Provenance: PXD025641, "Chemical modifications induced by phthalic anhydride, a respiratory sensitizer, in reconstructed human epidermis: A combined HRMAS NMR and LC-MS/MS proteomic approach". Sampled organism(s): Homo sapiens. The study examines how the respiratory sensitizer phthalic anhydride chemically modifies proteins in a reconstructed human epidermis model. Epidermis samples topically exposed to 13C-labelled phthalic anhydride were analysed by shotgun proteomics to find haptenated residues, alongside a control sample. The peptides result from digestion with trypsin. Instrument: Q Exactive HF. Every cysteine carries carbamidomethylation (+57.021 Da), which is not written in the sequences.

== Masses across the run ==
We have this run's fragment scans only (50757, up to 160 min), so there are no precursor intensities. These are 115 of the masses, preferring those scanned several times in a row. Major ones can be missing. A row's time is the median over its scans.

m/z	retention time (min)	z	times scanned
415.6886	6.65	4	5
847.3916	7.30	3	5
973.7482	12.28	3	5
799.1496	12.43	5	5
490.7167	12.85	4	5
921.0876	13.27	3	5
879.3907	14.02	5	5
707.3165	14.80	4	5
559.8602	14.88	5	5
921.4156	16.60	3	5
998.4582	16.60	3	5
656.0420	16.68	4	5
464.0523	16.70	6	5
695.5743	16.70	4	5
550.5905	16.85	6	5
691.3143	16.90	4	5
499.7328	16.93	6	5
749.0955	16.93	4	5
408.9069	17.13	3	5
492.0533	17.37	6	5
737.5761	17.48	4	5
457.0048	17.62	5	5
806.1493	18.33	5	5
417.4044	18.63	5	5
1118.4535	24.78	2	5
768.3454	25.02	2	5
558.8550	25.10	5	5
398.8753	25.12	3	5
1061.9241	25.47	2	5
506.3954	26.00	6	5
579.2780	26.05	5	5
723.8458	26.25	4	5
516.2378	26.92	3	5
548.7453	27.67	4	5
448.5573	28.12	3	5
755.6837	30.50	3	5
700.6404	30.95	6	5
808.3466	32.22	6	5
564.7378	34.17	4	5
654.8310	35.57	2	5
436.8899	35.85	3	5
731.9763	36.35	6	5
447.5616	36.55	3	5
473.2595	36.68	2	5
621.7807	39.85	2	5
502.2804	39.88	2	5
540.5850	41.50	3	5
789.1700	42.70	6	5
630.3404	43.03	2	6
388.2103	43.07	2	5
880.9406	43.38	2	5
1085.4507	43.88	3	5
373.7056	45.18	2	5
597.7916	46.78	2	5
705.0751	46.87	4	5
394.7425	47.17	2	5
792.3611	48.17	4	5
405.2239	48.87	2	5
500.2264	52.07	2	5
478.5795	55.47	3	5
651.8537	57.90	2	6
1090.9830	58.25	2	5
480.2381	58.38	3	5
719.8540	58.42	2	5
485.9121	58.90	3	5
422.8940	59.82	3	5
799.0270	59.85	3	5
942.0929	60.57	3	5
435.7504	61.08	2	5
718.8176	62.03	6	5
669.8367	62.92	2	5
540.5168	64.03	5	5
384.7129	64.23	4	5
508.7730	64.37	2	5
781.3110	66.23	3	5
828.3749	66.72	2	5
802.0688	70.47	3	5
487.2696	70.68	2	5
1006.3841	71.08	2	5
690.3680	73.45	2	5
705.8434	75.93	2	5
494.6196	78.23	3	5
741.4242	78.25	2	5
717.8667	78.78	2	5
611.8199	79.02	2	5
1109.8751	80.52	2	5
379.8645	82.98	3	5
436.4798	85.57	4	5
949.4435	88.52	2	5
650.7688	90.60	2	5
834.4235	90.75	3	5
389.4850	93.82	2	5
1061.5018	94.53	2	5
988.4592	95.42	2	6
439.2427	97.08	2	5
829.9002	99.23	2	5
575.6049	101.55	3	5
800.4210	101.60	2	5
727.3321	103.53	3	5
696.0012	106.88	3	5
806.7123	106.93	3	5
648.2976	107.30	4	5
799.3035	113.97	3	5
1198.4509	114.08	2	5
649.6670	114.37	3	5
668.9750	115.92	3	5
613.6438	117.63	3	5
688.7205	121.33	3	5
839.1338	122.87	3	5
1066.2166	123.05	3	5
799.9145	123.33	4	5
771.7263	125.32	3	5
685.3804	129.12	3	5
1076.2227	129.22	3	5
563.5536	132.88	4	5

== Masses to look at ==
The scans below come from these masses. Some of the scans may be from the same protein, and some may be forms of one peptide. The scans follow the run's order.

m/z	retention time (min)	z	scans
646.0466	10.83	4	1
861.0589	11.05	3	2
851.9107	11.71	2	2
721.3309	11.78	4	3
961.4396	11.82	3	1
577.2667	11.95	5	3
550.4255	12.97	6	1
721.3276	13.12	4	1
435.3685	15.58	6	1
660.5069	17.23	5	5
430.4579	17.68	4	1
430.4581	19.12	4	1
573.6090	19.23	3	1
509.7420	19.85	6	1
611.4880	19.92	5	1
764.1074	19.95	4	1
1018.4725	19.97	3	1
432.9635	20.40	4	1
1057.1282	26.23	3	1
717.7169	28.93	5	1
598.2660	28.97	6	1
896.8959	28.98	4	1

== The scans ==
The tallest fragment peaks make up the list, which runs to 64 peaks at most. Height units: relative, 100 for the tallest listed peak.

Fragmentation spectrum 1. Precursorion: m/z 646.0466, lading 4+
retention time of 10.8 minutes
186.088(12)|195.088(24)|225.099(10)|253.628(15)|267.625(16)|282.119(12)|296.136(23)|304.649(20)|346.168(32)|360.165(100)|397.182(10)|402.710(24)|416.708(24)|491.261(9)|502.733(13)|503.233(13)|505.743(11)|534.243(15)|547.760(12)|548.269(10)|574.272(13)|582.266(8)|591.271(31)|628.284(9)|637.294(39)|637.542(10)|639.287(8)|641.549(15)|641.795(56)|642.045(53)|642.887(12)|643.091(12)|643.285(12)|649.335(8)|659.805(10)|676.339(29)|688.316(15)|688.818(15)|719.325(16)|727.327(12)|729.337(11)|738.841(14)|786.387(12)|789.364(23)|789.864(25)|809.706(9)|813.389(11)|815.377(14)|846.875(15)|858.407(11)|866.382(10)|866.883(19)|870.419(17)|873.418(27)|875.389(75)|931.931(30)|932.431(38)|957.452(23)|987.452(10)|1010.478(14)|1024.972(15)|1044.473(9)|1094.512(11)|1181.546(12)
Peak annotations:
m/z 491.261: y4
m/z 676.339: y6
m/z 870.419: y8
m/z 957.452: y9
m/z 1094.512: y10
m/z 547.760: y10^2+
m/z 1181.546: y11
m/z 659.805: y12^2+
m/z 688.316: y13^2+
m/z 738.841: y14^2+
m/z 789.364: y15^2+
m/z 846.875: y16^2+
m/z 875.389: y17^2+
m/z 931.931: y18^2+
m/z 815.377: y24^3+
m/z 195.088: b2
m/z 296.136: b3
m/z 397.182: b4
m/z 534.243: b5
m/z 267.625: b5^2+
m/z 591.271: b6
m/z 719.325: b7
m/z 360.165: b7^2+
m/z 416.708: b8^2+
m/z 502.733: b10^2+
m/z 582.266: y11-H2O^2+
m/z 866.382: y17-H2O^2+
m/z 866.883: y17-NH3^2+
m/z 987.452: y19-NH3^2+
m/z 641.549: precursor-H2O^4+
m/z 641.795: precursor-NH3^4+
m/z 186.088: internal GQ
m/z 225.099: internal HS
m/z 282.119: internal GHS
m/z 503.233: b10^2+ isotope
m/z 642.045: precursor-NH3^4+ isotope
m/z 688.818: y13^2+ isotope
m/z 789.864: y15^2+ isotope
m/z 932.431: y18^2+ isotope
Hits:
- HGTTHGQIGDTTGHSHSGHGQSTQR, 0.99

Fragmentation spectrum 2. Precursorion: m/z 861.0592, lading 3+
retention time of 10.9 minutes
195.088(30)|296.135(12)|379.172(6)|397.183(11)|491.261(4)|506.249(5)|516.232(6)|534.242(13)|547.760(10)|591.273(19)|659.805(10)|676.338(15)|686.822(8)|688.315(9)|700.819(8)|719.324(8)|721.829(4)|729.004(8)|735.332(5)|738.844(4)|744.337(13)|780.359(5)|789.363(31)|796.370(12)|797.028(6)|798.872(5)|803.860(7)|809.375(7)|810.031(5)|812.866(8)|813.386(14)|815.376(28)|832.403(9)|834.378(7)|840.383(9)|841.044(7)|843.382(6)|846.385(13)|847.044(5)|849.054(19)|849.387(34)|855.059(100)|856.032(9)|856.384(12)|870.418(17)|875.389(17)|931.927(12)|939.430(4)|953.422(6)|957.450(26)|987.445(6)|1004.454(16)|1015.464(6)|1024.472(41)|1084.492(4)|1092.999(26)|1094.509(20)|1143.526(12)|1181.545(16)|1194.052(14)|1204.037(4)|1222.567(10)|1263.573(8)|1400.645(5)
Same neutral mass as scan 1, in a different charge state and at about the same time. Recurring here: that scan's y10^2+, y11, y12^2+, y13^2+, y14^2+, y15^2+, y17^2+ and y18^2+.
Peak annotations:
m/z 491.261: y4
m/z 676.338: y6
m/z 870.418: y8
m/z 957.450: y9
m/z 1094.509: y10
m/z 547.760: y10^2+
m/z 1181.545: y11
m/z 659.805: y12^2+
m/z 688.315: y13^2+
m/z 738.844: y14^2+
m/z 789.363: y15^2+
m/z 875.389: y17^2+
m/z 931.927: y18^2+
m/z 1024.472: y20^2+
m/z 1092.999: y21^2+
m/z 1143.526: y22^2+
m/z 1194.052: y23^2+
m/z 1222.567: y24^2+
m/z 195.088: b2
m/z 296.135: b3
m/z 397.183: b4
m/z 534.242: b5
m/z 719.324: b7
m/z 832.403: b8
m/z 1004.454: b10
m/z 1263.573: b13
m/z 1400.645: b14
m/z 700.819: b14^2+
m/z 744.337: b15^2+
m/z 812.866: b16^2+
m/z 856.384: b17^2+
m/z 953.422: b19^2+
m/z 1204.037: b24^2+
m/z 796.370: y7-NH3
m/z 780.359: y15-H2O^2+
m/z 1015.464: y20-H2O^2+
m/z 1084.492: y21-NH3^2+
m/z 379.172: b4-H2O
m/z 516.232: b5-H2O
m/z 815.376: b8-NH3
m/z 735.332: b15-H2O^2+
m/z 803.860: b16-H2O^2+
m/z 506.249: a5
m/z 855.059: precursor-H2O^3+
Hits:
- HGTTHGQIGDTTGHSHSGHGQSTQR, 0.99

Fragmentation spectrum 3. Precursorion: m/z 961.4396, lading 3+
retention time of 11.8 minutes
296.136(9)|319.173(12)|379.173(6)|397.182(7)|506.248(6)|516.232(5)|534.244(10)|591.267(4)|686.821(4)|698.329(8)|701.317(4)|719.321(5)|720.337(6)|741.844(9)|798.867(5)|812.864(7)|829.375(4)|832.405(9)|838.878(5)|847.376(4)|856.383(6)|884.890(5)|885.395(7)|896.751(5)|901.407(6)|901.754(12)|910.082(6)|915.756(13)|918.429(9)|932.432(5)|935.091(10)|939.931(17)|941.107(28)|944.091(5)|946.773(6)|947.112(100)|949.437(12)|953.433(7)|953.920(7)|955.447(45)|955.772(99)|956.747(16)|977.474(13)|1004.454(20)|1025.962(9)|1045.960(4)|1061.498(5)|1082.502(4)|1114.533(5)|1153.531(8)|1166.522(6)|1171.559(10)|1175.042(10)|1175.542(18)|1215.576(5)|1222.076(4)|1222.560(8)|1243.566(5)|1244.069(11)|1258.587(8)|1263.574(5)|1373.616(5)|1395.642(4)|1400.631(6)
Against scan 1, the neutral mass is about 301.14 Da heavier. Recurring here: scan 1's b3, b4, b5, b6 and b7. Moved by the same mass, divided by the ion's charge: scan 1's y6 to 977.474 (y9 here), y8 to 1171.559 (y11 here), y9 to 1258.587 (y12 here), y10 to 1395.642 (y13 here), y10^2+ to 698.329 (y13^2+ here).
Peak annotations:
m/z 319.173: y3
m/z 977.474: y9
m/z 1114.533: y10
m/z 1171.559: y11
m/z 1258.587: y12
m/z 1395.642: y13
m/z 698.329: y13^2+
m/z 741.844: y14^2+
m/z 838.878: y16^2+
m/z 939.931: y18^2+
m/z 1025.962: y20^2+
m/z 1082.502: y21^2+
m/z 1175.042: y23^2+
m/z 1243.566: y24^2+
m/z 896.751: y26^3+
m/z 915.756: y27^3+
m/z 296.136: b3
m/z 397.182: b4
m/z 534.244: b5
m/z 591.267: b6
m/z 719.321: b7
m/z 832.405: b8
m/z 1004.454: b10
m/z 1263.574: b13
m/z 1400.631: b14
m/z 812.864: b16^2+
m/z 856.383: b17^2+
m/z 884.890: b18^2+
m/z 1045.960: b21^2+
m/z 1166.522: y23-NH3^2+
m/z 379.173: b4-H2O
m/z 516.232: b5-H2O
m/z 701.317: b7-H2O
m/z 847.376: b17-H2O^2+
m/z 506.248: a5
m/z 955.772: precursor-NH3^3+
m/z 885.395: b18^2+ isotope
m/z 1175.542: y23^2+ isotope
m/z 1244.069: y24^2+ isotope
Hits:
- HGTTHGQIGDTTGHSHSGHGQSTQR(+0.98)GSR, 0.85
- other, 0.15

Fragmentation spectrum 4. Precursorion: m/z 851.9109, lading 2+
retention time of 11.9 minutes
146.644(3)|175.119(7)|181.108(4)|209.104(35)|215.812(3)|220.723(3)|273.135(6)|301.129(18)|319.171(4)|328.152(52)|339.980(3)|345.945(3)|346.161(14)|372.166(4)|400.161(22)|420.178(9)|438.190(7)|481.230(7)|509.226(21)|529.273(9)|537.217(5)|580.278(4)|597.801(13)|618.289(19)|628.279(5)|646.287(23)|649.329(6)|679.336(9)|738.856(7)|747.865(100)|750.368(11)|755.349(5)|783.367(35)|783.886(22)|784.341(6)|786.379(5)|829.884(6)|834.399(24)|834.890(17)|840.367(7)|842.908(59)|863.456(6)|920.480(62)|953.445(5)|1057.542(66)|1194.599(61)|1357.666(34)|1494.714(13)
Peak annotations:
m/z 175.119: y1
m/z 319.171: y3
m/z 649.329: y6
m/z 750.368: y7
m/z 863.456: y8
m/z 920.480: y9
m/z 1057.542: y10
m/z 529.273: y10^2+
m/z 1194.599: y11
m/z 597.801: y11^2+
m/z 1357.666: y12
m/z 679.336: y12^2+
m/z 1494.714: y13
m/z 747.865: y13^2+
m/z 209.104: b2
m/z 346.161: b3
m/z 509.226: b4
m/z 646.287: b5
m/z 840.367: b7
m/z 953.445: b8
m/z 738.856: y13-H2O^2+
m/z 328.152: b3-H2O
m/z 628.279: b5-H2O
m/z 181.108: a2
m/z 481.230: a4
m/z 618.289: a5
m/z 842.908: precursor-H2O^2+
m/z 273.135: internal HY-CO
m/z 301.129: internal HY
m/z 372.166: internal AHY
m/z 438.190: internal HYH
Hits:
- HAHYHHGLTTQTGSR, 0.99

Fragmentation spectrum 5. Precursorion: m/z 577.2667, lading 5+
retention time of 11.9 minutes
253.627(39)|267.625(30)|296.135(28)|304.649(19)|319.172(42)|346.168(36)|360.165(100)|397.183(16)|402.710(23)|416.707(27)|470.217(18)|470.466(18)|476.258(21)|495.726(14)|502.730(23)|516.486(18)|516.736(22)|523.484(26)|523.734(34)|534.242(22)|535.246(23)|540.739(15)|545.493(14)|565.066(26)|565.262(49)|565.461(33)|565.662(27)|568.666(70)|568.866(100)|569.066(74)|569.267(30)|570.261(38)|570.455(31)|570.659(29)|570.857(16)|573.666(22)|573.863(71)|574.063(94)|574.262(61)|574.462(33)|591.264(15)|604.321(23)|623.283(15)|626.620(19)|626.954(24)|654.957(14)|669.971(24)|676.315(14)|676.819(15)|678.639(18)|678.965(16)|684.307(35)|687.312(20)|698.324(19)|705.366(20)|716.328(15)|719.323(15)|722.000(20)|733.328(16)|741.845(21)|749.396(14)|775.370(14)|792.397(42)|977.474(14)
Same neutral mass as scan 3, at another charge and at about the same time. Shared peaks include that scan's b4, b5, b6, b7, y3, y9, y13^2+ and y14^2+.
Peak annotations:
m/z 319.172: y3
m/z 476.258: y4
m/z 604.321: y5
m/z 705.366: y6
m/z 792.397: y7
m/z 977.474: y9
m/z 698.324: y13^2+
m/z 741.845: y14^2+
m/z 626.954: y18^3+
m/z 684.307: y20^3+
m/z 722.000: y21^3+
m/z 296.135: b3
m/z 397.183: b4
m/z 534.242: b5
m/z 267.625: b5^2+
m/z 591.264: b6
m/z 719.323: b7
m/z 360.165: b7^2+
m/z 416.707: b8^2+
m/z 502.730: b10^2+
m/z 654.957: b20^3+
m/z 775.370: y7-NH3
m/z 733.328: y14-NH3^2+
m/z 623.283: b13-H2O^2+
m/z 573.666: precursor-H2O^5+
m/z 573.863: precursor-NH3^5+
m/z 574.063: precursor-NH3^5+ isotope
m/z 574.262: precursor-NH3^5+ 2nd isotope
m/z 574.462: precursor-NH3^5+ 3rd isotope
Hits:
- HGTTHGQIGDTTGHSHSGHGQSTQR(+0.98)GSR, 0.90

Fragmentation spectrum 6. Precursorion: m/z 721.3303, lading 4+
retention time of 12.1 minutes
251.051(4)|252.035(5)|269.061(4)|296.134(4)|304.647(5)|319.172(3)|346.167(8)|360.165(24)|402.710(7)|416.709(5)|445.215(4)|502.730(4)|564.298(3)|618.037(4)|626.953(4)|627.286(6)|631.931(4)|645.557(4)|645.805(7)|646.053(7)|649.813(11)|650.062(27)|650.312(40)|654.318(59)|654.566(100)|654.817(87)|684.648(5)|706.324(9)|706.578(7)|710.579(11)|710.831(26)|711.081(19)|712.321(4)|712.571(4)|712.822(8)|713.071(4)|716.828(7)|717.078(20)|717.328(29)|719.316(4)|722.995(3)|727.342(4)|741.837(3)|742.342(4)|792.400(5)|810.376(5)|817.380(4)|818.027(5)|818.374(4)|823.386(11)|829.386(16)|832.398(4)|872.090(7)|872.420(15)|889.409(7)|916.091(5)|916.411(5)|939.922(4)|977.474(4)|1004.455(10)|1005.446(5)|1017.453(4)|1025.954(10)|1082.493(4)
Peak annotations:
m/z 319.172: y3
m/z 792.400: y7
m/z 977.474: y9
m/z 741.837: y14^2+
m/z 810.376: y15^2+
m/z 889.409: y17^2+
m/z 939.922: y18^2+
m/z 626.953: y18^3+
m/z 1025.954: y20^2+
m/z 1082.493: y21^2+
m/z 829.386: y24^3+
m/z 296.134: b3
m/z 719.316: b7
m/z 360.165: b7^2+
m/z 832.398: b8
m/z 416.709: b8^2+
m/z 445.215: b9^2+
m/z 1004.455: b10
m/z 502.730: b10^2+
m/z 1017.453: y20-NH3^2+
m/z 716.828: precursor-H2O^4+
m/z 717.078: precursor-NH3^4+
m/z 627.286: y18^3+ isotope
m/z 717.328: precursor-NH3^4+ isotope
m/z 742.342: y14^2+ isotope
Hits:
- HGTTHGQIGDTTGHSHSGHGQSTQR(+0.98)GSR, 0.15
- HGTTHGQIGDTTGHSHSGHGQSTQ(+0.98)RGSR, 0.15
- other, 0.70

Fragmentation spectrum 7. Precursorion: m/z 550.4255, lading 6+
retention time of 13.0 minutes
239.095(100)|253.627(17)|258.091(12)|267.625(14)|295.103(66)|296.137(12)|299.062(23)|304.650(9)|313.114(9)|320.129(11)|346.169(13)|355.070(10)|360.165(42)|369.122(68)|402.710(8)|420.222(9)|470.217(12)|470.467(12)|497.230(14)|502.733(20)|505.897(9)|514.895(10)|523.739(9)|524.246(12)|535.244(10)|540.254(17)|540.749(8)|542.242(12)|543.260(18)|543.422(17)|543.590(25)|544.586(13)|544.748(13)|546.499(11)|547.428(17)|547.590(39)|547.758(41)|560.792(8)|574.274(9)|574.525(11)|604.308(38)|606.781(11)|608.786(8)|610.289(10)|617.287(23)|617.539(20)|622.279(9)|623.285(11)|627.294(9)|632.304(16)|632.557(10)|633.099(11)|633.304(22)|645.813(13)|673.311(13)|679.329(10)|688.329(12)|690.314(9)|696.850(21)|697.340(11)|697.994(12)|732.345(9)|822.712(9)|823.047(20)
Peak annotations:
m/z 560.792: y10^2+
m/z 604.308: y11^2+
m/z 696.850: y13^2+
m/z 633.304: y18^3+
m/z 697.994: y20^3+
m/z 822.712: y24^3+
m/z 296.137: b3
m/z 267.625: b5^2+
m/z 360.165: b7^2+
m/z 502.733: b10^2+
m/z 542.242: b16^3+
m/z 688.329: y13-NH3^2+
m/z 544.748: b11-NH3^2+
m/z 623.285: b13-H2O^2+
m/z 547.428: precursor-H2O^6+
m/z 547.590: precursor-NH3^6+
m/z 547.758: precursor-NH3^6+ isotope
m/z 823.047: y24^3+ isotope
Hits:
- HGTTHGQIGDTTGHSHSGHGQSTQR(+0.98)GSRTTGR, 0.50
- HGTTHGQIGDTTGHSHSGHGQSTQRGSR(+0.98)TTGR, 0.20
- HGTTHGQIGDTTGHSHSGHGQSTQ(+0.98)RGSRTTGR, 0.15
- other, 0.15

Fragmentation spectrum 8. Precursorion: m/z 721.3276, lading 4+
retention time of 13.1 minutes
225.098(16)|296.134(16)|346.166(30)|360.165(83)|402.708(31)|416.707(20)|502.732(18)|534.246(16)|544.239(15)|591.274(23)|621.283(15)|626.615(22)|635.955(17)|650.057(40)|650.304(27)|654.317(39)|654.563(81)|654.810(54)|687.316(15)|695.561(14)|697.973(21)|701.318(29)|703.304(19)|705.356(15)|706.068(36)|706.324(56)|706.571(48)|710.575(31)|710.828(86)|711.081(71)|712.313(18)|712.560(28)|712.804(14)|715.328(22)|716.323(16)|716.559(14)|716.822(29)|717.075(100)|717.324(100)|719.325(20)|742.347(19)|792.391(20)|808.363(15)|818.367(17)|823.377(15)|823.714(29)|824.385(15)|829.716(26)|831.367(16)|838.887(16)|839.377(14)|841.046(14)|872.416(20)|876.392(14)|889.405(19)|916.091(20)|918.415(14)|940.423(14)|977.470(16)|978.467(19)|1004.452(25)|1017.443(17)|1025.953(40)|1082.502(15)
The same neutral mass as scan 3, at another charge. The peaks in common include scan 3's b5, b6, b7, b10, y9, y16^2+, y20^2+ and y21^2+.
Peak annotations:
m/z 705.356: y6
m/z 792.391: y7
m/z 977.470: y9
m/z 838.887: y16^2+
m/z 889.405: y17^2+
m/z 1025.953: y20^2+
m/z 1082.502: y21^2+
m/z 296.134: b3
m/z 534.246: b5
m/z 591.274: b6
m/z 719.325: b7
m/z 360.165: b7^2+
m/z 416.707: b8^2+
m/z 1004.452: b10
m/z 502.732: b10^2+
m/z 635.955: b19^3+
m/z 621.283: y12-NH3^2+
m/z 1017.443: y20-NH3^2+
m/z 701.318: b7-H2O
m/z 872.416: b9-NH3
m/z 544.239: b11-H2O^2+
m/z 876.392: b18-NH3^2+
m/z 716.822: precursor-H2O^4+
m/z 717.075: precursor-NH3^4+
m/z 717.324: precursor-NH3^4+ isotope
Hits:
- HGTTHGQIGDTTGHSHSGHGQSTQR(+0.98)GSR, 0.65
- HGTTHGQIGDTTGHSHSGHGQSTQRGSR(+0.98), 0.20
- other, 0.15

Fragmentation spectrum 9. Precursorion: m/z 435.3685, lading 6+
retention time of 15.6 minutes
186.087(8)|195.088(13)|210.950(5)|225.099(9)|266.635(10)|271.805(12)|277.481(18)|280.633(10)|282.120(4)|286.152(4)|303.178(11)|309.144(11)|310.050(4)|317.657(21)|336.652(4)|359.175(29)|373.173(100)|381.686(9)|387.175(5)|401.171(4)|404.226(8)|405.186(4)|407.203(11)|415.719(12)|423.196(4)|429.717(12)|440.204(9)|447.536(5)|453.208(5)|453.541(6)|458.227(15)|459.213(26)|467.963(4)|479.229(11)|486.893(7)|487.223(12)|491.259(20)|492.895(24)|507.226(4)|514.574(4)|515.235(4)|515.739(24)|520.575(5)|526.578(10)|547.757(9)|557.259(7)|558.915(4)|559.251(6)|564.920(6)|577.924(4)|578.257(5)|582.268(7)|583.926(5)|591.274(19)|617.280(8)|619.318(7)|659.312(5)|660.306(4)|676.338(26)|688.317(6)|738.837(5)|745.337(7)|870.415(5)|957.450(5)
Against scan 1, the neutral mass is about 26.01 Da heavier. Shared peaks include scan 1's y4, y6, y8, y9, y10^2+, y13^2+ and y14^2+. Shifted by that mass, divided by the ion's charge: scan 1's b4 to 423.196, b5^2+ to 280.633, b6 to 617.280, b7 to 745.337, b7^2+ to 373.173.
Peak annotations:
m/z 303.178: y2
m/z 404.226: y3
m/z 491.259: y4
m/z 619.318: y5
m/z 676.338: y6
m/z 407.203: y7^2+
m/z 271.805: y7^3+
m/z 870.415: y8
m/z 957.450: y9
m/z 479.229: y9^2+
m/z 547.757: y10^2+
m/z 591.274: y11^2+
m/z 440.204: y12^3+
m/z 688.317: y13^2+
m/z 459.213: y13^3+
m/z 738.837: y14^2+
m/z 492.895: y14^3+
m/z 526.578: y15^3+
m/z 564.920: y16^3+
m/z 583.926: y17^3+
m/z 423.196: b4
m/z 280.633: b5^2+
m/z 617.280: b6
m/z 309.144: b6^2+
m/z 745.337: b7
m/z 373.173: b7^2+
m/z 429.717: b8^2+
m/z 458.227: b9^2+
m/z 515.739: b10^2+
m/z 286.152: y2-NH3
m/z 659.312: y6-NH3
m/z 582.268: y11-H2O^2+
m/z 405.186: b4-H2O
m/z 507.226: b10-NH3^2+
m/z 557.259: b11-H2O^2+
m/z 186.087: internal GQ
m/z 195.088: internal HG
m/z 225.099: internal HS
m/z 282.120: internal GHS
Hits:
- (+26.02)-HGTTHGQIGDTTGHSHSGHGQSTQR, 0.85
- other, 0.15

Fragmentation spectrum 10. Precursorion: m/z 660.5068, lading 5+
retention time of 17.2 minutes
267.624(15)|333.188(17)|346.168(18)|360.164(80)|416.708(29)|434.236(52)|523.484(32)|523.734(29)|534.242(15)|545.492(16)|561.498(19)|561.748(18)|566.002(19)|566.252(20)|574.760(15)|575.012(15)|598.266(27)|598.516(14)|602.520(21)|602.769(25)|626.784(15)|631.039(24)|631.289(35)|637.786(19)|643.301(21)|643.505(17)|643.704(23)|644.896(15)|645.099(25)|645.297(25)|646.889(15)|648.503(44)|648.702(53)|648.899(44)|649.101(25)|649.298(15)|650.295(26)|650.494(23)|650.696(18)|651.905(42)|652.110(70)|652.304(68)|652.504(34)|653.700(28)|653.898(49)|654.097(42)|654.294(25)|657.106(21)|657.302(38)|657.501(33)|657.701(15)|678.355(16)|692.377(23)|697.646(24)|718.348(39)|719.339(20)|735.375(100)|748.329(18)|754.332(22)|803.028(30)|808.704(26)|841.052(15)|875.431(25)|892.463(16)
Peak annotations:
m/z 333.188: y3
m/z 434.236: y4
m/z 534.242: b5
m/z 267.624: b5^2+
m/z 360.164: b7^2+
m/z 416.708: b8^2+
m/z 697.646: b21^3+
Hits:
- HGTTHGQIGDTTGHSHSGHGQSTQ(+0.98)RGSRTTGR via the M+1 peak, 0.20
- HGTTHGQIGDTTGHSHSGHGQSTQRGSRTTGR via the M+2 peak, 0.20
- HGTTHGQIGDTTGHSHSGHGQ(+0.98)STQRGSRTTGR via the M+1 peak, 0.20
- other, 0.40

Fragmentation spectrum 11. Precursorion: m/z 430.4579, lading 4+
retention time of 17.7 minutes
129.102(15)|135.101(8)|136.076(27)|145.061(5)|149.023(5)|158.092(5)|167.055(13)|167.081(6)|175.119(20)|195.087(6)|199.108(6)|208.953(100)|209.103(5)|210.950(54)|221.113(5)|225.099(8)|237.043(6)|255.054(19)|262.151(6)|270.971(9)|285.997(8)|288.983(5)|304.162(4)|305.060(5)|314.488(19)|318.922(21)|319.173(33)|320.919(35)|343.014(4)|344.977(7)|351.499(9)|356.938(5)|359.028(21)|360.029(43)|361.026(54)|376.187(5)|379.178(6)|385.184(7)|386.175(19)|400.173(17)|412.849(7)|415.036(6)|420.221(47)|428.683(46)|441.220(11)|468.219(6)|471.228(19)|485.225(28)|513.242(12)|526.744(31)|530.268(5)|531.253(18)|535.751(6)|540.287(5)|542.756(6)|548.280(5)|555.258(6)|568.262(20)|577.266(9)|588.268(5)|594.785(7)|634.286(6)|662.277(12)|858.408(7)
Peak annotations:
m/z 175.119: y1
m/z 262.151: y2
m/z 319.173: y3
m/z 420.221: y4
m/z 548.280: y5
m/z 209.103: b2
m/z 662.277: b5
m/z 400.173: b6^2+
m/z 428.683: b7^2+
m/z 485.225: b8^2+
m/z 535.751: b9^2+
m/z 158.092: y1-NH3
m/z 530.268: y5-H2O
m/z 531.253: y5-NH3
m/z 526.744: b9-H2O^2+
m/z 577.266: b10-H2O^2+
m/z 634.286: a5
m/z 136.076: Imm-Y
Hits:
- HAHYH(+15.99)HGLTTQTGSR, 0.25
- HAH(+15.99)YHHGLTTQTGSR, 0.20
- H(+15.99)AHYHHGLTTQTGSR, 0.20
- other, 0.35

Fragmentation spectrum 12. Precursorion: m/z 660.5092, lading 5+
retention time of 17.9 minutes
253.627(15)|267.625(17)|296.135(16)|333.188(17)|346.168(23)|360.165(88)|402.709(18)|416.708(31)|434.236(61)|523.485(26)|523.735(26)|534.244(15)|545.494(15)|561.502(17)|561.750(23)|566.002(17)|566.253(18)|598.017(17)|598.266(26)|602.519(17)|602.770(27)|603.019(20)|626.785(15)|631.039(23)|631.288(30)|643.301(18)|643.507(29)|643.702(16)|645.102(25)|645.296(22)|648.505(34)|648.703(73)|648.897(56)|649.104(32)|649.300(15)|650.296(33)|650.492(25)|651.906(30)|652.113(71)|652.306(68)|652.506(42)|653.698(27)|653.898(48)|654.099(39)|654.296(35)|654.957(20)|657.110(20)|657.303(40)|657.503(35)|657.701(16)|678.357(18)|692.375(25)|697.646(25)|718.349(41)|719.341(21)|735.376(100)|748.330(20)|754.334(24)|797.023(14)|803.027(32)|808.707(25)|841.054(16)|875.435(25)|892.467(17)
Peak annotations:
m/z 333.188: y3
m/z 434.236: y4
m/z 296.135: b3
m/z 534.244: b5
m/z 267.625: b5^2+
m/z 360.165: b7^2+
m/z 416.708: b8^2+
m/z 654.957: b20^3+
m/z 697.646: b21^3+
Hits:
- HGTTHGQIGDTTGHSHSGHGQSTQ(+0.98)RGSRTTGR via the M+1 peak, 0.30
- HGTTHGQIGDTTGHSHSGHGQ(+0.98)STQRGSRTTGR via the M+1 peak, 0.30
- HGTTHGQIGDTTGHSHSGHGQSTQRGSRTTGR via the M+2 peak, 0.15
- other, 0.25

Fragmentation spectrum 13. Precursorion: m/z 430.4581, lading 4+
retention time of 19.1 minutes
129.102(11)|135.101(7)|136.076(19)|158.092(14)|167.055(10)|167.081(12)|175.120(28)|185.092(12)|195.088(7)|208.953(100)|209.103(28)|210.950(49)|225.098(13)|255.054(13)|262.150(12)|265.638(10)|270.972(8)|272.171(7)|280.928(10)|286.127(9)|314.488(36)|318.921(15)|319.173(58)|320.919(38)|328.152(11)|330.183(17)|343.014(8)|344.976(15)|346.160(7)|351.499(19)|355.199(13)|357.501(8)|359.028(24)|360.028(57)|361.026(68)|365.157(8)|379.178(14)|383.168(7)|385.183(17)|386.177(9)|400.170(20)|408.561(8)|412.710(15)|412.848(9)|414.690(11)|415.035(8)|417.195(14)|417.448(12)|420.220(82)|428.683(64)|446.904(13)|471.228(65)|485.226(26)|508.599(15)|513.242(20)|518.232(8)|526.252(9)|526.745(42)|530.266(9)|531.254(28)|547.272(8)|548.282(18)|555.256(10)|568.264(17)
Peak annotations:
m/z 175.120: y1
m/z 262.150: y2
m/z 319.173: y3
m/z 420.220: y4
m/z 548.282: y5
m/z 209.103: b2
m/z 346.160: b3
m/z 400.170: b6^2+
m/z 428.683: b7^2+
m/z 286.127: b7^3+
m/z 485.226: b8^2+
m/z 357.501: b9^3+
m/z 158.092: y1-NH3
m/z 530.266: y5-H2O
m/z 531.254: y5-NH3
m/z 265.638: y5-H2O^2+
m/z 328.152: b3-H2O
m/z 526.745: b9-H2O^2+
m/z 136.076: Imm-Y
Hits:
- HAHYHH(+15.99)GLTTQTGSR, 0.35
- HAHYH(+15.99)HGLTTQTGSR, 0.35
- other, 0.30

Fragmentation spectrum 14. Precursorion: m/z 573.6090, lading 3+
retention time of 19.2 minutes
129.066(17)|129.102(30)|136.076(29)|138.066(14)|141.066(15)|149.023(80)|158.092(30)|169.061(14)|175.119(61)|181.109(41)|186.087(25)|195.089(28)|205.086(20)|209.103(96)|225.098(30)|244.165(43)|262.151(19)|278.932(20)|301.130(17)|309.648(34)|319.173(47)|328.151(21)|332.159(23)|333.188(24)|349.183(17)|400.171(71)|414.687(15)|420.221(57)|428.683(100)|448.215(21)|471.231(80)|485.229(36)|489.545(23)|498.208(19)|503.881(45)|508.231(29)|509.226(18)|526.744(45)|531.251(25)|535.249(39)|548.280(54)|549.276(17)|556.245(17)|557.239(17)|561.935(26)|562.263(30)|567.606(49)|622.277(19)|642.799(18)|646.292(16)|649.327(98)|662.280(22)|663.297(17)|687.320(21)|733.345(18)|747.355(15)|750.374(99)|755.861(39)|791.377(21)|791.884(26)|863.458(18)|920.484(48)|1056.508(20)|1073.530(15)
Relative to scan 4, the neutral mass is about 16.00 Da heavier. The peaks in common include scan 4's b4, b5, y1, y3, y6, y7, y8 and y9. Shifted by that mass, divided by the ion's charge: that scan's y10 to 1073.530, y13^2+ to 755.861.
Peak annotations:
m/z 175.119: y1
m/z 262.151: y2
m/z 319.173: y3
m/z 420.221: y4
m/z 548.280: y5
m/z 649.327: y6
m/z 750.374: y7
m/z 863.458: y8
m/z 920.484: y9
m/z 1073.530: y10
m/z 755.861: y13^2+
m/z 791.377: y14^2+
m/z 209.103: b2
m/z 509.226: b4
m/z 646.292: b5
m/z 400.171: b6^2+
m/z 428.683: b7^2+
m/z 485.229: b8^2+
m/z 158.092: y1-NH3
m/z 531.251: y5-NH3
m/z 733.345: y7-NH3
m/z 1056.508: y10-NH3
m/z 747.355: y13-NH3^2+
m/z 328.151: b3-H2O
m/z 526.744: b9-H2O^2+
m/z 181.109: a2
m/z 567.606: precursor-H2O^3+
m/z 301.130: internal HY
m/z 136.076: Imm-Y
m/z 791.884: y14^2+ isotope
Hits:
- HAHYHH(+15.99)GLTTQTGSR, 0.65
- HAHYH(+15.99)HGLTTQTGSR, 0.10
- other, 0.25

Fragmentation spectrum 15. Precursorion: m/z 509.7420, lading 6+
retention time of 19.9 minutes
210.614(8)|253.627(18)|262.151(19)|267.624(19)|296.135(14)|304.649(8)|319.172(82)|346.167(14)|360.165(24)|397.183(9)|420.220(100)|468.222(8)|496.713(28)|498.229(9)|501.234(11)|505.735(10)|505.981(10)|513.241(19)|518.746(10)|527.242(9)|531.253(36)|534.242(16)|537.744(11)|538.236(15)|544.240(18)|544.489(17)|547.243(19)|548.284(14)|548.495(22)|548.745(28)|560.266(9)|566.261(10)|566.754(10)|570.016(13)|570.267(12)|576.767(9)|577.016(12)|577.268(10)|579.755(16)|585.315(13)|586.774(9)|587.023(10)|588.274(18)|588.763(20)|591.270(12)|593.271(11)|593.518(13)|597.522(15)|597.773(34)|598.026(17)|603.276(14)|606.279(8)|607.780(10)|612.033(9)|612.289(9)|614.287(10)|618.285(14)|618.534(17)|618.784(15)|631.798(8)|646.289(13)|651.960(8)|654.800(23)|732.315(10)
Peak annotations:
m/z 262.151: y2
m/z 319.172: y3
m/z 420.220: y4
m/z 210.614: y4^2+
m/z 548.284: y5
m/z 296.135: b3
m/z 397.183: b4
m/z 534.242: b5
m/z 267.624: b5^2+
m/z 360.165: b7^2+
m/z 496.713: b10^2+
m/z 531.253: y5-NH3
m/z 538.236: b11-H2O^2+
Hits:
- HGTTHGQTGDTTRHAHYHHGLTTQTGSR via the M+1 peak, 0.85
- HGTTHGQTGDTTRHAHYHHGLTTQ(+0.98)TGSR, 0.05

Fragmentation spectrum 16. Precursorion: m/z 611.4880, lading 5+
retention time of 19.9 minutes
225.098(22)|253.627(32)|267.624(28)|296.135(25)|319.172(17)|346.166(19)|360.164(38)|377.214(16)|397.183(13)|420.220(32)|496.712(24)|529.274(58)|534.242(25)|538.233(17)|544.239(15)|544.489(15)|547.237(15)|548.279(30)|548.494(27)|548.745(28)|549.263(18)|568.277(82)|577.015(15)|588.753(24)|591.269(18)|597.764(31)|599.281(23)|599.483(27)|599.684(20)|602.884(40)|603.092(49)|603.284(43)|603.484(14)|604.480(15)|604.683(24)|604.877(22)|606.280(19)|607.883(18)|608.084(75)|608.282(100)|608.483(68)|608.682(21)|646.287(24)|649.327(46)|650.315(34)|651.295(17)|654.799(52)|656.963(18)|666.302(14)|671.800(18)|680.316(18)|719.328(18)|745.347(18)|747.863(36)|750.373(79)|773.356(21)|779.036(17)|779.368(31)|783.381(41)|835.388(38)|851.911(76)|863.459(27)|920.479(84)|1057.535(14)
Against scan 4, this peptide measures about 1350.60 Da heavier. The peaks in common include scan 4's y3, y6, y7, y8, y9, y10, y10^2+ and y13^2+.
Peak annotations:
m/z 319.172: y3
m/z 420.220: y4
m/z 548.279: y5
m/z 649.327: y6
m/z 750.373: y7
m/z 863.459: y8
m/z 920.479: y9
m/z 1057.535: y10
m/z 529.274: y10^2+
m/z 747.863: y13^2+
m/z 783.381: y14^2+
m/z 851.911: y15^2+
m/z 568.277: y15^3+
m/z 745.347: y20^3+
m/z 779.036: y21^3+
m/z 296.135: b3
m/z 397.183: b4
m/z 534.242: b5
m/z 267.624: b5^2+
m/z 591.269: b6
m/z 719.328: b7
m/z 360.164: b7^2+
m/z 496.712: b10^2+
m/z 547.237: b11^2+
m/z 597.764: b12^2+
m/z 666.302: b18^3+
m/z 538.233: b11-H2O^2+
m/z 588.753: b12-H2O^2+
m/z 607.883: precursor-H2O^5+
m/z 608.084: precursor-NH3^5+
m/z 608.282: precursor-NH3^5+ isotope
m/z 608.483: precursor-NH3^5+ 2nd isotope
m/z 608.682: precursor-NH3^5+ 3rd isotope
m/z 779.368: y21^3+ isotope
Hits:
- HGTTHGQTGDTTR(+0.98)HAHYHHGLTTQTGSR, 0.90

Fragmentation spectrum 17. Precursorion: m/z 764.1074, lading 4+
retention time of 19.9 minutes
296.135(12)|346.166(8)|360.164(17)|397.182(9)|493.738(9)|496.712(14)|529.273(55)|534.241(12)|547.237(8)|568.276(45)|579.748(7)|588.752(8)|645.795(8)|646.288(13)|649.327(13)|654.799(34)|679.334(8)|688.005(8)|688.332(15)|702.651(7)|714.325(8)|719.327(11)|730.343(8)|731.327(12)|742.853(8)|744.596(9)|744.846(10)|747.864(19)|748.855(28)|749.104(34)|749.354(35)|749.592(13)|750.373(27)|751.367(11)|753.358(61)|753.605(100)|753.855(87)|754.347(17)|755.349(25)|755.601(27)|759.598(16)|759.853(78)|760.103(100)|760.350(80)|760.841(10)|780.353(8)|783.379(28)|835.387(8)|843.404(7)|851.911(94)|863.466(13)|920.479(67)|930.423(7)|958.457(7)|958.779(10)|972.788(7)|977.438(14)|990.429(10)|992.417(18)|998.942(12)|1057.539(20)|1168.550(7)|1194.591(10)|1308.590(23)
Same neutral mass as scan 16, at another charge and at about the same time. Shared peaks include that scan's y8, y9, y10, y10^2+, y13^2+, y14^2+, y15^2+ and y15^3+.
Peak annotations:
m/z 649.327: y6
m/z 750.373: y7
m/z 863.466: y8
m/z 920.479: y9
m/z 1057.539: y10
m/z 529.273: y10^2+
m/z 1194.591: y11
m/z 679.334: y12^2+
m/z 747.864: y13^2+
m/z 783.379: y14^2+
m/z 851.911: y15^2+
m/z 568.276: y15^3+
m/z 688.005: y18^3+
m/z 972.788: y27^3+
m/z 296.135: b3
m/z 397.182: b4
m/z 534.241: b5
m/z 719.327: b7
m/z 360.164: b7^2+
m/z 992.417: b10
m/z 496.712: b10^2+
m/z 547.237: b11^2+
m/z 780.353: b15^2+
m/z 998.942: b18^2+
m/z 843.404: y15-NH3^2+
m/z 588.752: b12-H2O^2+
m/z 990.429: b18-NH3^2+
m/z 1308.590: b24-H2O^2+
m/z 759.598: precursor-H2O^4+
m/z 759.853: precursor-NH3^4+
m/z 760.103: precursor-NH3^4+ isotope
m/z 760.350: precursor-NH3^4+ 2nd isotope
Hits:
- HGTTHGQTGDTTR(+0.98)HAHYHHGLTTQTGSR, 0.90

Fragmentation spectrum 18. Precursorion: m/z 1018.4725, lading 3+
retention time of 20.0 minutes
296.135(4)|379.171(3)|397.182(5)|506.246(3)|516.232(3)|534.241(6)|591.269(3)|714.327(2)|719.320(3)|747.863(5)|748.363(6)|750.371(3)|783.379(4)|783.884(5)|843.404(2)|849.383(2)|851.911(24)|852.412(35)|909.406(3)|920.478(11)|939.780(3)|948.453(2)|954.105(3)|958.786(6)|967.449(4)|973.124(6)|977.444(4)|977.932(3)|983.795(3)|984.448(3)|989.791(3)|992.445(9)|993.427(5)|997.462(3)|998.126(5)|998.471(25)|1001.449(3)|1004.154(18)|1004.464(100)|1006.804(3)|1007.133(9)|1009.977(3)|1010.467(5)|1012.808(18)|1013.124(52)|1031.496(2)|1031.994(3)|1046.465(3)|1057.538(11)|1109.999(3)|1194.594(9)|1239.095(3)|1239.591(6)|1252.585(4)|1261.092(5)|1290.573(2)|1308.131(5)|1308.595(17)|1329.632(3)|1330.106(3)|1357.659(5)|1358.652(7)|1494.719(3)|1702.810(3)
The same neutral mass as scan 17, at another charge and at about the same time. Recurring here: scan 17's b7, y7, y9, y10, y11, y13^2+, y14^2+ and y15^2+.
Peak annotations:
m/z 750.371: y7
m/z 920.478: y9
m/z 1057.538: y10
m/z 1194.594: y11
m/z 1357.659: y12
m/z 1494.719: y13
m/z 747.863: y13^2+
m/z 783.379: y14^2+
m/z 1702.810: y15
m/z 851.911: y15^2+
m/z 1031.496: y18^2+
m/z 296.135: b3
m/z 397.182: b4
m/z 534.241: b5
m/z 719.320: b7
m/z 843.404: y15-NH3^2+
m/z 379.171: b4-H2O
m/z 516.232: b5-H2O
m/z 1308.595: b24-H2O^2+
m/z 506.246: a5
m/z 748.363: y13^2+ isotope
m/z 783.884: y14^2+ isotope
m/z 852.412: y15^2+ isotope
m/z 1031.994: y18^2+ isotope
m/z 1358.652: y12 isotope
Hits:
- HGTTHGQTGDTTR(+0.98)HAHYHHGLTTQTGSR, 0.90

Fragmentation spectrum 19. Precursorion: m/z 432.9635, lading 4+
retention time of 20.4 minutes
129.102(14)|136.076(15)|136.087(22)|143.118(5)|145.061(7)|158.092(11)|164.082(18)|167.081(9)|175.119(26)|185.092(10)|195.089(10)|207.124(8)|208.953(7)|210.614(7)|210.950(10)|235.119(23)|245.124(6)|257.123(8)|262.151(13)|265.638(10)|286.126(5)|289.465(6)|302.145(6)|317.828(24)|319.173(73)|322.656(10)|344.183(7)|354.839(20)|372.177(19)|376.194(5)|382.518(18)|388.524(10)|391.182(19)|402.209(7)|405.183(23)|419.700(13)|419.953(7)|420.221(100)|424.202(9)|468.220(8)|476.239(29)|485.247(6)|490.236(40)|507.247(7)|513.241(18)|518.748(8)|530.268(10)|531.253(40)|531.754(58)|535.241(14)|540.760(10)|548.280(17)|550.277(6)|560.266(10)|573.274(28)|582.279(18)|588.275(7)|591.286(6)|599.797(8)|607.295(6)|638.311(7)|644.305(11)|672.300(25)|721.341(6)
Against scan 4, this peptide measures about 26.02 Da heavier. Recurring here: that scan's y1 and y3. Moved by the same mass: that scan's b2 to 235.119, b3 to 372.177, b4 to 535.241, b5 to 672.300.
Peak annotations:
m/z 175.119: y1
m/z 262.151: y2
m/z 319.173: y3
m/z 420.221: y4
m/z 210.614: y4^2+
m/z 548.280: y5
m/z 164.082: b1
m/z 235.119: b2
m/z 372.177: b3
m/z 535.241: b4
m/z 672.300: b5
m/z 405.183: b6^2+
m/z 289.465: b7^3+
m/z 490.236: b8^2+
m/z 540.760: b9^2+
m/z 591.286: b10^2+
m/z 158.092: y1-NH3
m/z 245.124: y2-NH3
m/z 302.145: y3-NH3
m/z 402.209: y4-H2O
m/z 530.268: y5-H2O
m/z 531.253: y5-NH3
m/z 265.638: y5-H2O^2+
m/z 531.754: b9-H2O^2+
m/z 582.279: b10-H2O^2+
m/z 136.087: a1
m/z 207.124: a2
m/z 344.183: a3
m/z 507.247: a4
m/z 644.305: a5
m/z 145.061: internal GS
m/z 195.089: internal HG
m/z 136.076: Imm-Y
Hits:
- (+26.02)-HAHYHHGLTTQTGSR, 0.90

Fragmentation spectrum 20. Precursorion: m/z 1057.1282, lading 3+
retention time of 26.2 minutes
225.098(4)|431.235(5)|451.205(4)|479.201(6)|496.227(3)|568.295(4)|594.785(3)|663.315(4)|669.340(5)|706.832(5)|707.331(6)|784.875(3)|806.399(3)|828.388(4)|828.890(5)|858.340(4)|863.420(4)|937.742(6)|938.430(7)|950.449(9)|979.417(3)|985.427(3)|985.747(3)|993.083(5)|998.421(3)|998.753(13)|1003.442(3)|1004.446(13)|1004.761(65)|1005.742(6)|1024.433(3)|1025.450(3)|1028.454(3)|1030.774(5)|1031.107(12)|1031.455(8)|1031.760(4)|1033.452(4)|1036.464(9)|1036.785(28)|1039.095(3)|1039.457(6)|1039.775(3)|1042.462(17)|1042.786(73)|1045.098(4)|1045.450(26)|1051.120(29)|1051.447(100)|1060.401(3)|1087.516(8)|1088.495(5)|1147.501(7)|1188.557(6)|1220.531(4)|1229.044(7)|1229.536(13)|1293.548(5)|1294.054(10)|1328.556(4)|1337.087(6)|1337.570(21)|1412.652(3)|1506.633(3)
Peak annotations:
m/z 431.235: y4
m/z 568.295: y5
m/z 669.340: y6
m/z 806.399: y7
m/z 863.420: y8
m/z 950.449: y9
m/z 1087.516: y10
m/z 1188.557: y11
m/z 594.785: y11^2+
m/z 663.315: y12^2+
m/z 1412.652: y13
m/z 706.832: y13^2+
m/z 784.875: y15^2+
m/z 828.388: y16^2+
m/z 938.430: y18^2+
m/z 1147.501: y22^2+
m/z 1229.044: y23^2+
m/z 1293.548: y24^2+
m/z 1337.087: y25^2+
m/z 1220.531: y23-NH3^2+
m/z 1328.556: y25-NH3^2+
m/z 707.331: y13^2+ isotope
m/z 828.890: y16^2+ isotope
m/z 1229.536: y23^2+ isotope
m/z 1294.054: y24^2+ isotope
Hits:
- RGSGHSEYSDSEGYSGVSHTHSGHTHGQAR via the M+2 peak, 0.99

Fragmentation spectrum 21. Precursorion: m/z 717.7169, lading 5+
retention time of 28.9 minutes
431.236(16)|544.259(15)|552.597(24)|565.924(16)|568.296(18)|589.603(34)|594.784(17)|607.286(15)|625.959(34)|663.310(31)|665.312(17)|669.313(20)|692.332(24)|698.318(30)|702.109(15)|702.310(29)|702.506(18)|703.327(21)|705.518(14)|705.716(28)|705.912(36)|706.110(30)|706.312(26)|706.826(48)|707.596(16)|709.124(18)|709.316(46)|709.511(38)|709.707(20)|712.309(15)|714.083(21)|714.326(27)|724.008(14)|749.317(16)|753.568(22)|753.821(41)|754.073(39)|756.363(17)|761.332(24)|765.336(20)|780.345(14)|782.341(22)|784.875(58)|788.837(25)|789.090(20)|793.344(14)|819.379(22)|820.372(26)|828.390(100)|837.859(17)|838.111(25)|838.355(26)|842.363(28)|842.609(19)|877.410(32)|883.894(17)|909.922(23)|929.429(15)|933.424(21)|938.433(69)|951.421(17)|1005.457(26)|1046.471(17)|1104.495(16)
Peak annotations:
m/z 431.236: y4
m/z 568.296: y5
m/z 544.259: y10^2+
m/z 594.784: y11^2+
m/z 663.310: y12^2+
m/z 706.826: y13^2+
m/z 756.363: y14^2+
m/z 784.875: y15^2+
m/z 828.390: y16^2+
m/z 552.597: y16^3+
m/z 909.922: y17^2+
m/z 938.433: y18^2+
m/z 625.959: y18^3+
m/z 1046.471: y20^2+
m/z 765.336: y22^3+
m/z 933.424: y9-NH3
m/z 698.318: y13-NH3^2+
m/z 819.379: y16-H2O^2+
m/z 929.429: y18-H2O^2+
Hits:
- TTGRRGSGHSEYSDSEGYSGVSHTHSGHTHGQAR via the M+2 peak, 0.90

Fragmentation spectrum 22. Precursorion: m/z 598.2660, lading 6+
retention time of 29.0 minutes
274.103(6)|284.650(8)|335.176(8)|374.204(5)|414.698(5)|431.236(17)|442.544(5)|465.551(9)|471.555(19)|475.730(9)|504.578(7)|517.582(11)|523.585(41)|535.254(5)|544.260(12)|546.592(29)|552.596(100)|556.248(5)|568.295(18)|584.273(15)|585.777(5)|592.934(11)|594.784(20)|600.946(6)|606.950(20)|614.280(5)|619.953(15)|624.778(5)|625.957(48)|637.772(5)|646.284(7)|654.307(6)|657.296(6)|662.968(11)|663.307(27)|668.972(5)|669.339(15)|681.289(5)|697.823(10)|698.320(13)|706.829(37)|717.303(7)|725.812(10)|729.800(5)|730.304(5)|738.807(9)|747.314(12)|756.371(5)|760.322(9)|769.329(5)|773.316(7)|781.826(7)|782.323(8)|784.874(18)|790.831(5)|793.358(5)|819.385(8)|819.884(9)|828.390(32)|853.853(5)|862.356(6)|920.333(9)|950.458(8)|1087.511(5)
Peak annotations:
m/z 431.236: y4
m/z 568.295: y5
m/z 284.650: y5^2+
m/z 669.339: y6
m/z 335.176: y6^2+
m/z 950.458: y9
m/z 475.730: y9^2+
m/z 1087.511: y10
m/z 544.260: y10^2+
m/z 594.784: y11^2+
m/z 663.307: y12^2+
m/z 442.544: y12^3+
m/z 706.829: y13^2+
m/z 471.555: y13^3+
m/z 504.578: y14^3+
m/z 784.874: y15^2+
m/z 523.585: y15^3+
m/z 828.390: y16^2+
m/z 552.596: y16^3+
m/z 606.950: y17^3+
m/z 625.957: y18^3+
m/z 668.972: y19^3+
m/z 535.254: y10-H2O^2+
m/z 585.777: y11-H2O^2+
m/z 654.307: y12-H2O^2+
m/z 697.823: y13-H2O^2+
m/z 698.320: y13-NH3^2+
m/z 819.385: y16-H2O^2+
m/z 819.884: y16-NH3^2+
m/z 274.103: internal SEG
Hits:
- TTGRRGSGHSEYSDSEGYSGVSHTHSGHTHGQAR via the M+2 peak, 0.90

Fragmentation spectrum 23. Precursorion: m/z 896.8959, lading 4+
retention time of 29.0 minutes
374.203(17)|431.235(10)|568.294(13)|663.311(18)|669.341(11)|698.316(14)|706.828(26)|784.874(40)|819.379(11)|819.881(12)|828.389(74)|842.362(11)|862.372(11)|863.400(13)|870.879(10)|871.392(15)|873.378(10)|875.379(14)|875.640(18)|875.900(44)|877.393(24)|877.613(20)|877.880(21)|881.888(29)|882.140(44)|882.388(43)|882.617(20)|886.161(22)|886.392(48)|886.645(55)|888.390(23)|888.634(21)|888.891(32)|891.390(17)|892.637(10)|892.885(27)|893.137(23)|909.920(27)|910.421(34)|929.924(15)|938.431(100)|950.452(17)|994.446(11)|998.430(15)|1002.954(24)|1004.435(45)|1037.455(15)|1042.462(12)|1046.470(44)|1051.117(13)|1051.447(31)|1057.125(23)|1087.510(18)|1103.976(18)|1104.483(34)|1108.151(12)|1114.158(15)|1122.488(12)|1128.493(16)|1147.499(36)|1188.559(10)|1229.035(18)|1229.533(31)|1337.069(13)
Peak annotations:
m/z 431.235: y4
m/z 568.294: y5
m/z 669.341: y6
m/z 950.452: y9
m/z 1087.510: y10
m/z 1188.559: y11
m/z 663.311: y12^2+
m/z 706.828: y13^2+
m/z 784.874: y15^2+
m/z 828.389: y16^2+
m/z 909.920: y17^2+
m/z 938.431: y18^2+
m/z 1002.954: y19^2+
m/z 1046.470: y20^2+
m/z 1103.976: y21^2+
m/z 1147.499: y22^2+
m/z 1229.035: y23^2+
m/z 1337.069: y25^2+
m/z 1051.447: b30^3+
m/z 698.316: y13-NH3^2+
m/z 819.379: y16-H2O^2+
m/z 819.881: y16-NH3^2+
m/z 929.924: y18-NH3^2+
m/z 994.446: y19-NH3^2+
m/z 1037.455: y20-H2O^2+
m/z 910.421: y17^2+ isotope
m/z 1104.483: y21^2+ isotope
m/z 1229.533: y23^2+ isotope
Hits:
- TTGRRGSGHSEYSDSEGYSGVSHTHSGHTHGQAR via the M+2 peak, 0.90

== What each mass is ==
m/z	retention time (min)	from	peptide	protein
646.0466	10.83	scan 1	HGTTHGQIGDTTGHSHSGHGQSTQR	FLG2
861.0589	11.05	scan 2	HGTTHGQIGDTTGHSHSGHGQSTQR	FLG2
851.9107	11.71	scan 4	HAHYHHGLTTQTGSR	FLG2
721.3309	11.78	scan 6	HGTTHGQIGDTTGHSHSGHGQSTQR(+0.98)GSR (only a guess)	FLG2, if the peptide is right
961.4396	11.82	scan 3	HGTTHGQIGDTTGHSHSGHGQSTQR(+0.98)GSR	FLG2
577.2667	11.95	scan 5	HGTTHGQIGDTTGHSHSGHGQSTQR(+0.98)GSR	FLG2
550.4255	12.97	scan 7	HGTTHGQIGDTTGHSHSGHGQSTQR(+0.98)GSRTTGR (site uncertain)	FLG2
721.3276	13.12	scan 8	HGTTHGQIGDTTGHSHSGHGQSTQR(+0.98)GSR (site uncertain)	FLG2
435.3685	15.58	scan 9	(+26.02)-HGTTHGQIGDTTGHSHSGHGQSTQR	FLG2
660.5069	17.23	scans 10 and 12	HGTTHGQIGDTTGHSHSGHGQSTQ(+0.98)RGSRTTGR via the M+1 peak (only a guess)	FLG2, if the peptide is right
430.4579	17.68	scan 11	HAHYH(+15.99)HGLTTQTGSR (only a guess)	FLG2, if the peptide is right
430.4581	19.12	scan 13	HAHYHH(+15.99)GLTTQTGSR (only a guess)	FLG2, if the peptide is right
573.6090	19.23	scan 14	HAHYHH(+15.99)GLTTQTGSR (uncertain)	FLG2, if the peptide is right
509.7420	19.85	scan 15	HGTTHGQTGDTTRHAHYHHGLTTQTGSR via the M+1 peak	FLG2
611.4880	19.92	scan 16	HGTTHGQTGDTTR(+0.98)HAHYHHGLTTQTGSR	FLG2
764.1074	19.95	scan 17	HGTTHGQTGDTTR(+0.98)HAHYHHGLTTQTGSR	FLG2
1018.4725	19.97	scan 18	HGTTHGQTGDTTR(+0.98)HAHYHHGLTTQTGSR	FLG2
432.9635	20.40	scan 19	(+26.02)-HAHYHHGLTTQTGSR	FLG2
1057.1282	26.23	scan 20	RGSGHSEYSDSEGYSGVSHTHSGHTHGQAR via the M+2 peak	FLG2
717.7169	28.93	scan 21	TTGRRGSGHSEYSDSEGYSGVSHTHSGHTHGQAR via the M+2 peak	FLG2
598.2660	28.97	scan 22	TTGRRGSGHSEYSDSEGYSGVSHTHSGHTHGQAR via the M+2 peak	FLG2
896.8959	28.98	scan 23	TTGRRGSGHSEYSDSEGYSGVSHTHSGHTHGQAR via the M+2 peak	FLG2

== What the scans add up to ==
- Scans 1, 2, 3, 4, 5, 7, 8, 9, 15, 16, 17, 18, 19, 20, 21, 22 and 23: 7 peptides of Filaggrin-2 (FLG2, Q5D862). These scans cover residues 1617-1648 and 1692-1753 of its 2391 residues. Scans 6, 10, 11, 12, 13 and 14 may belong here too.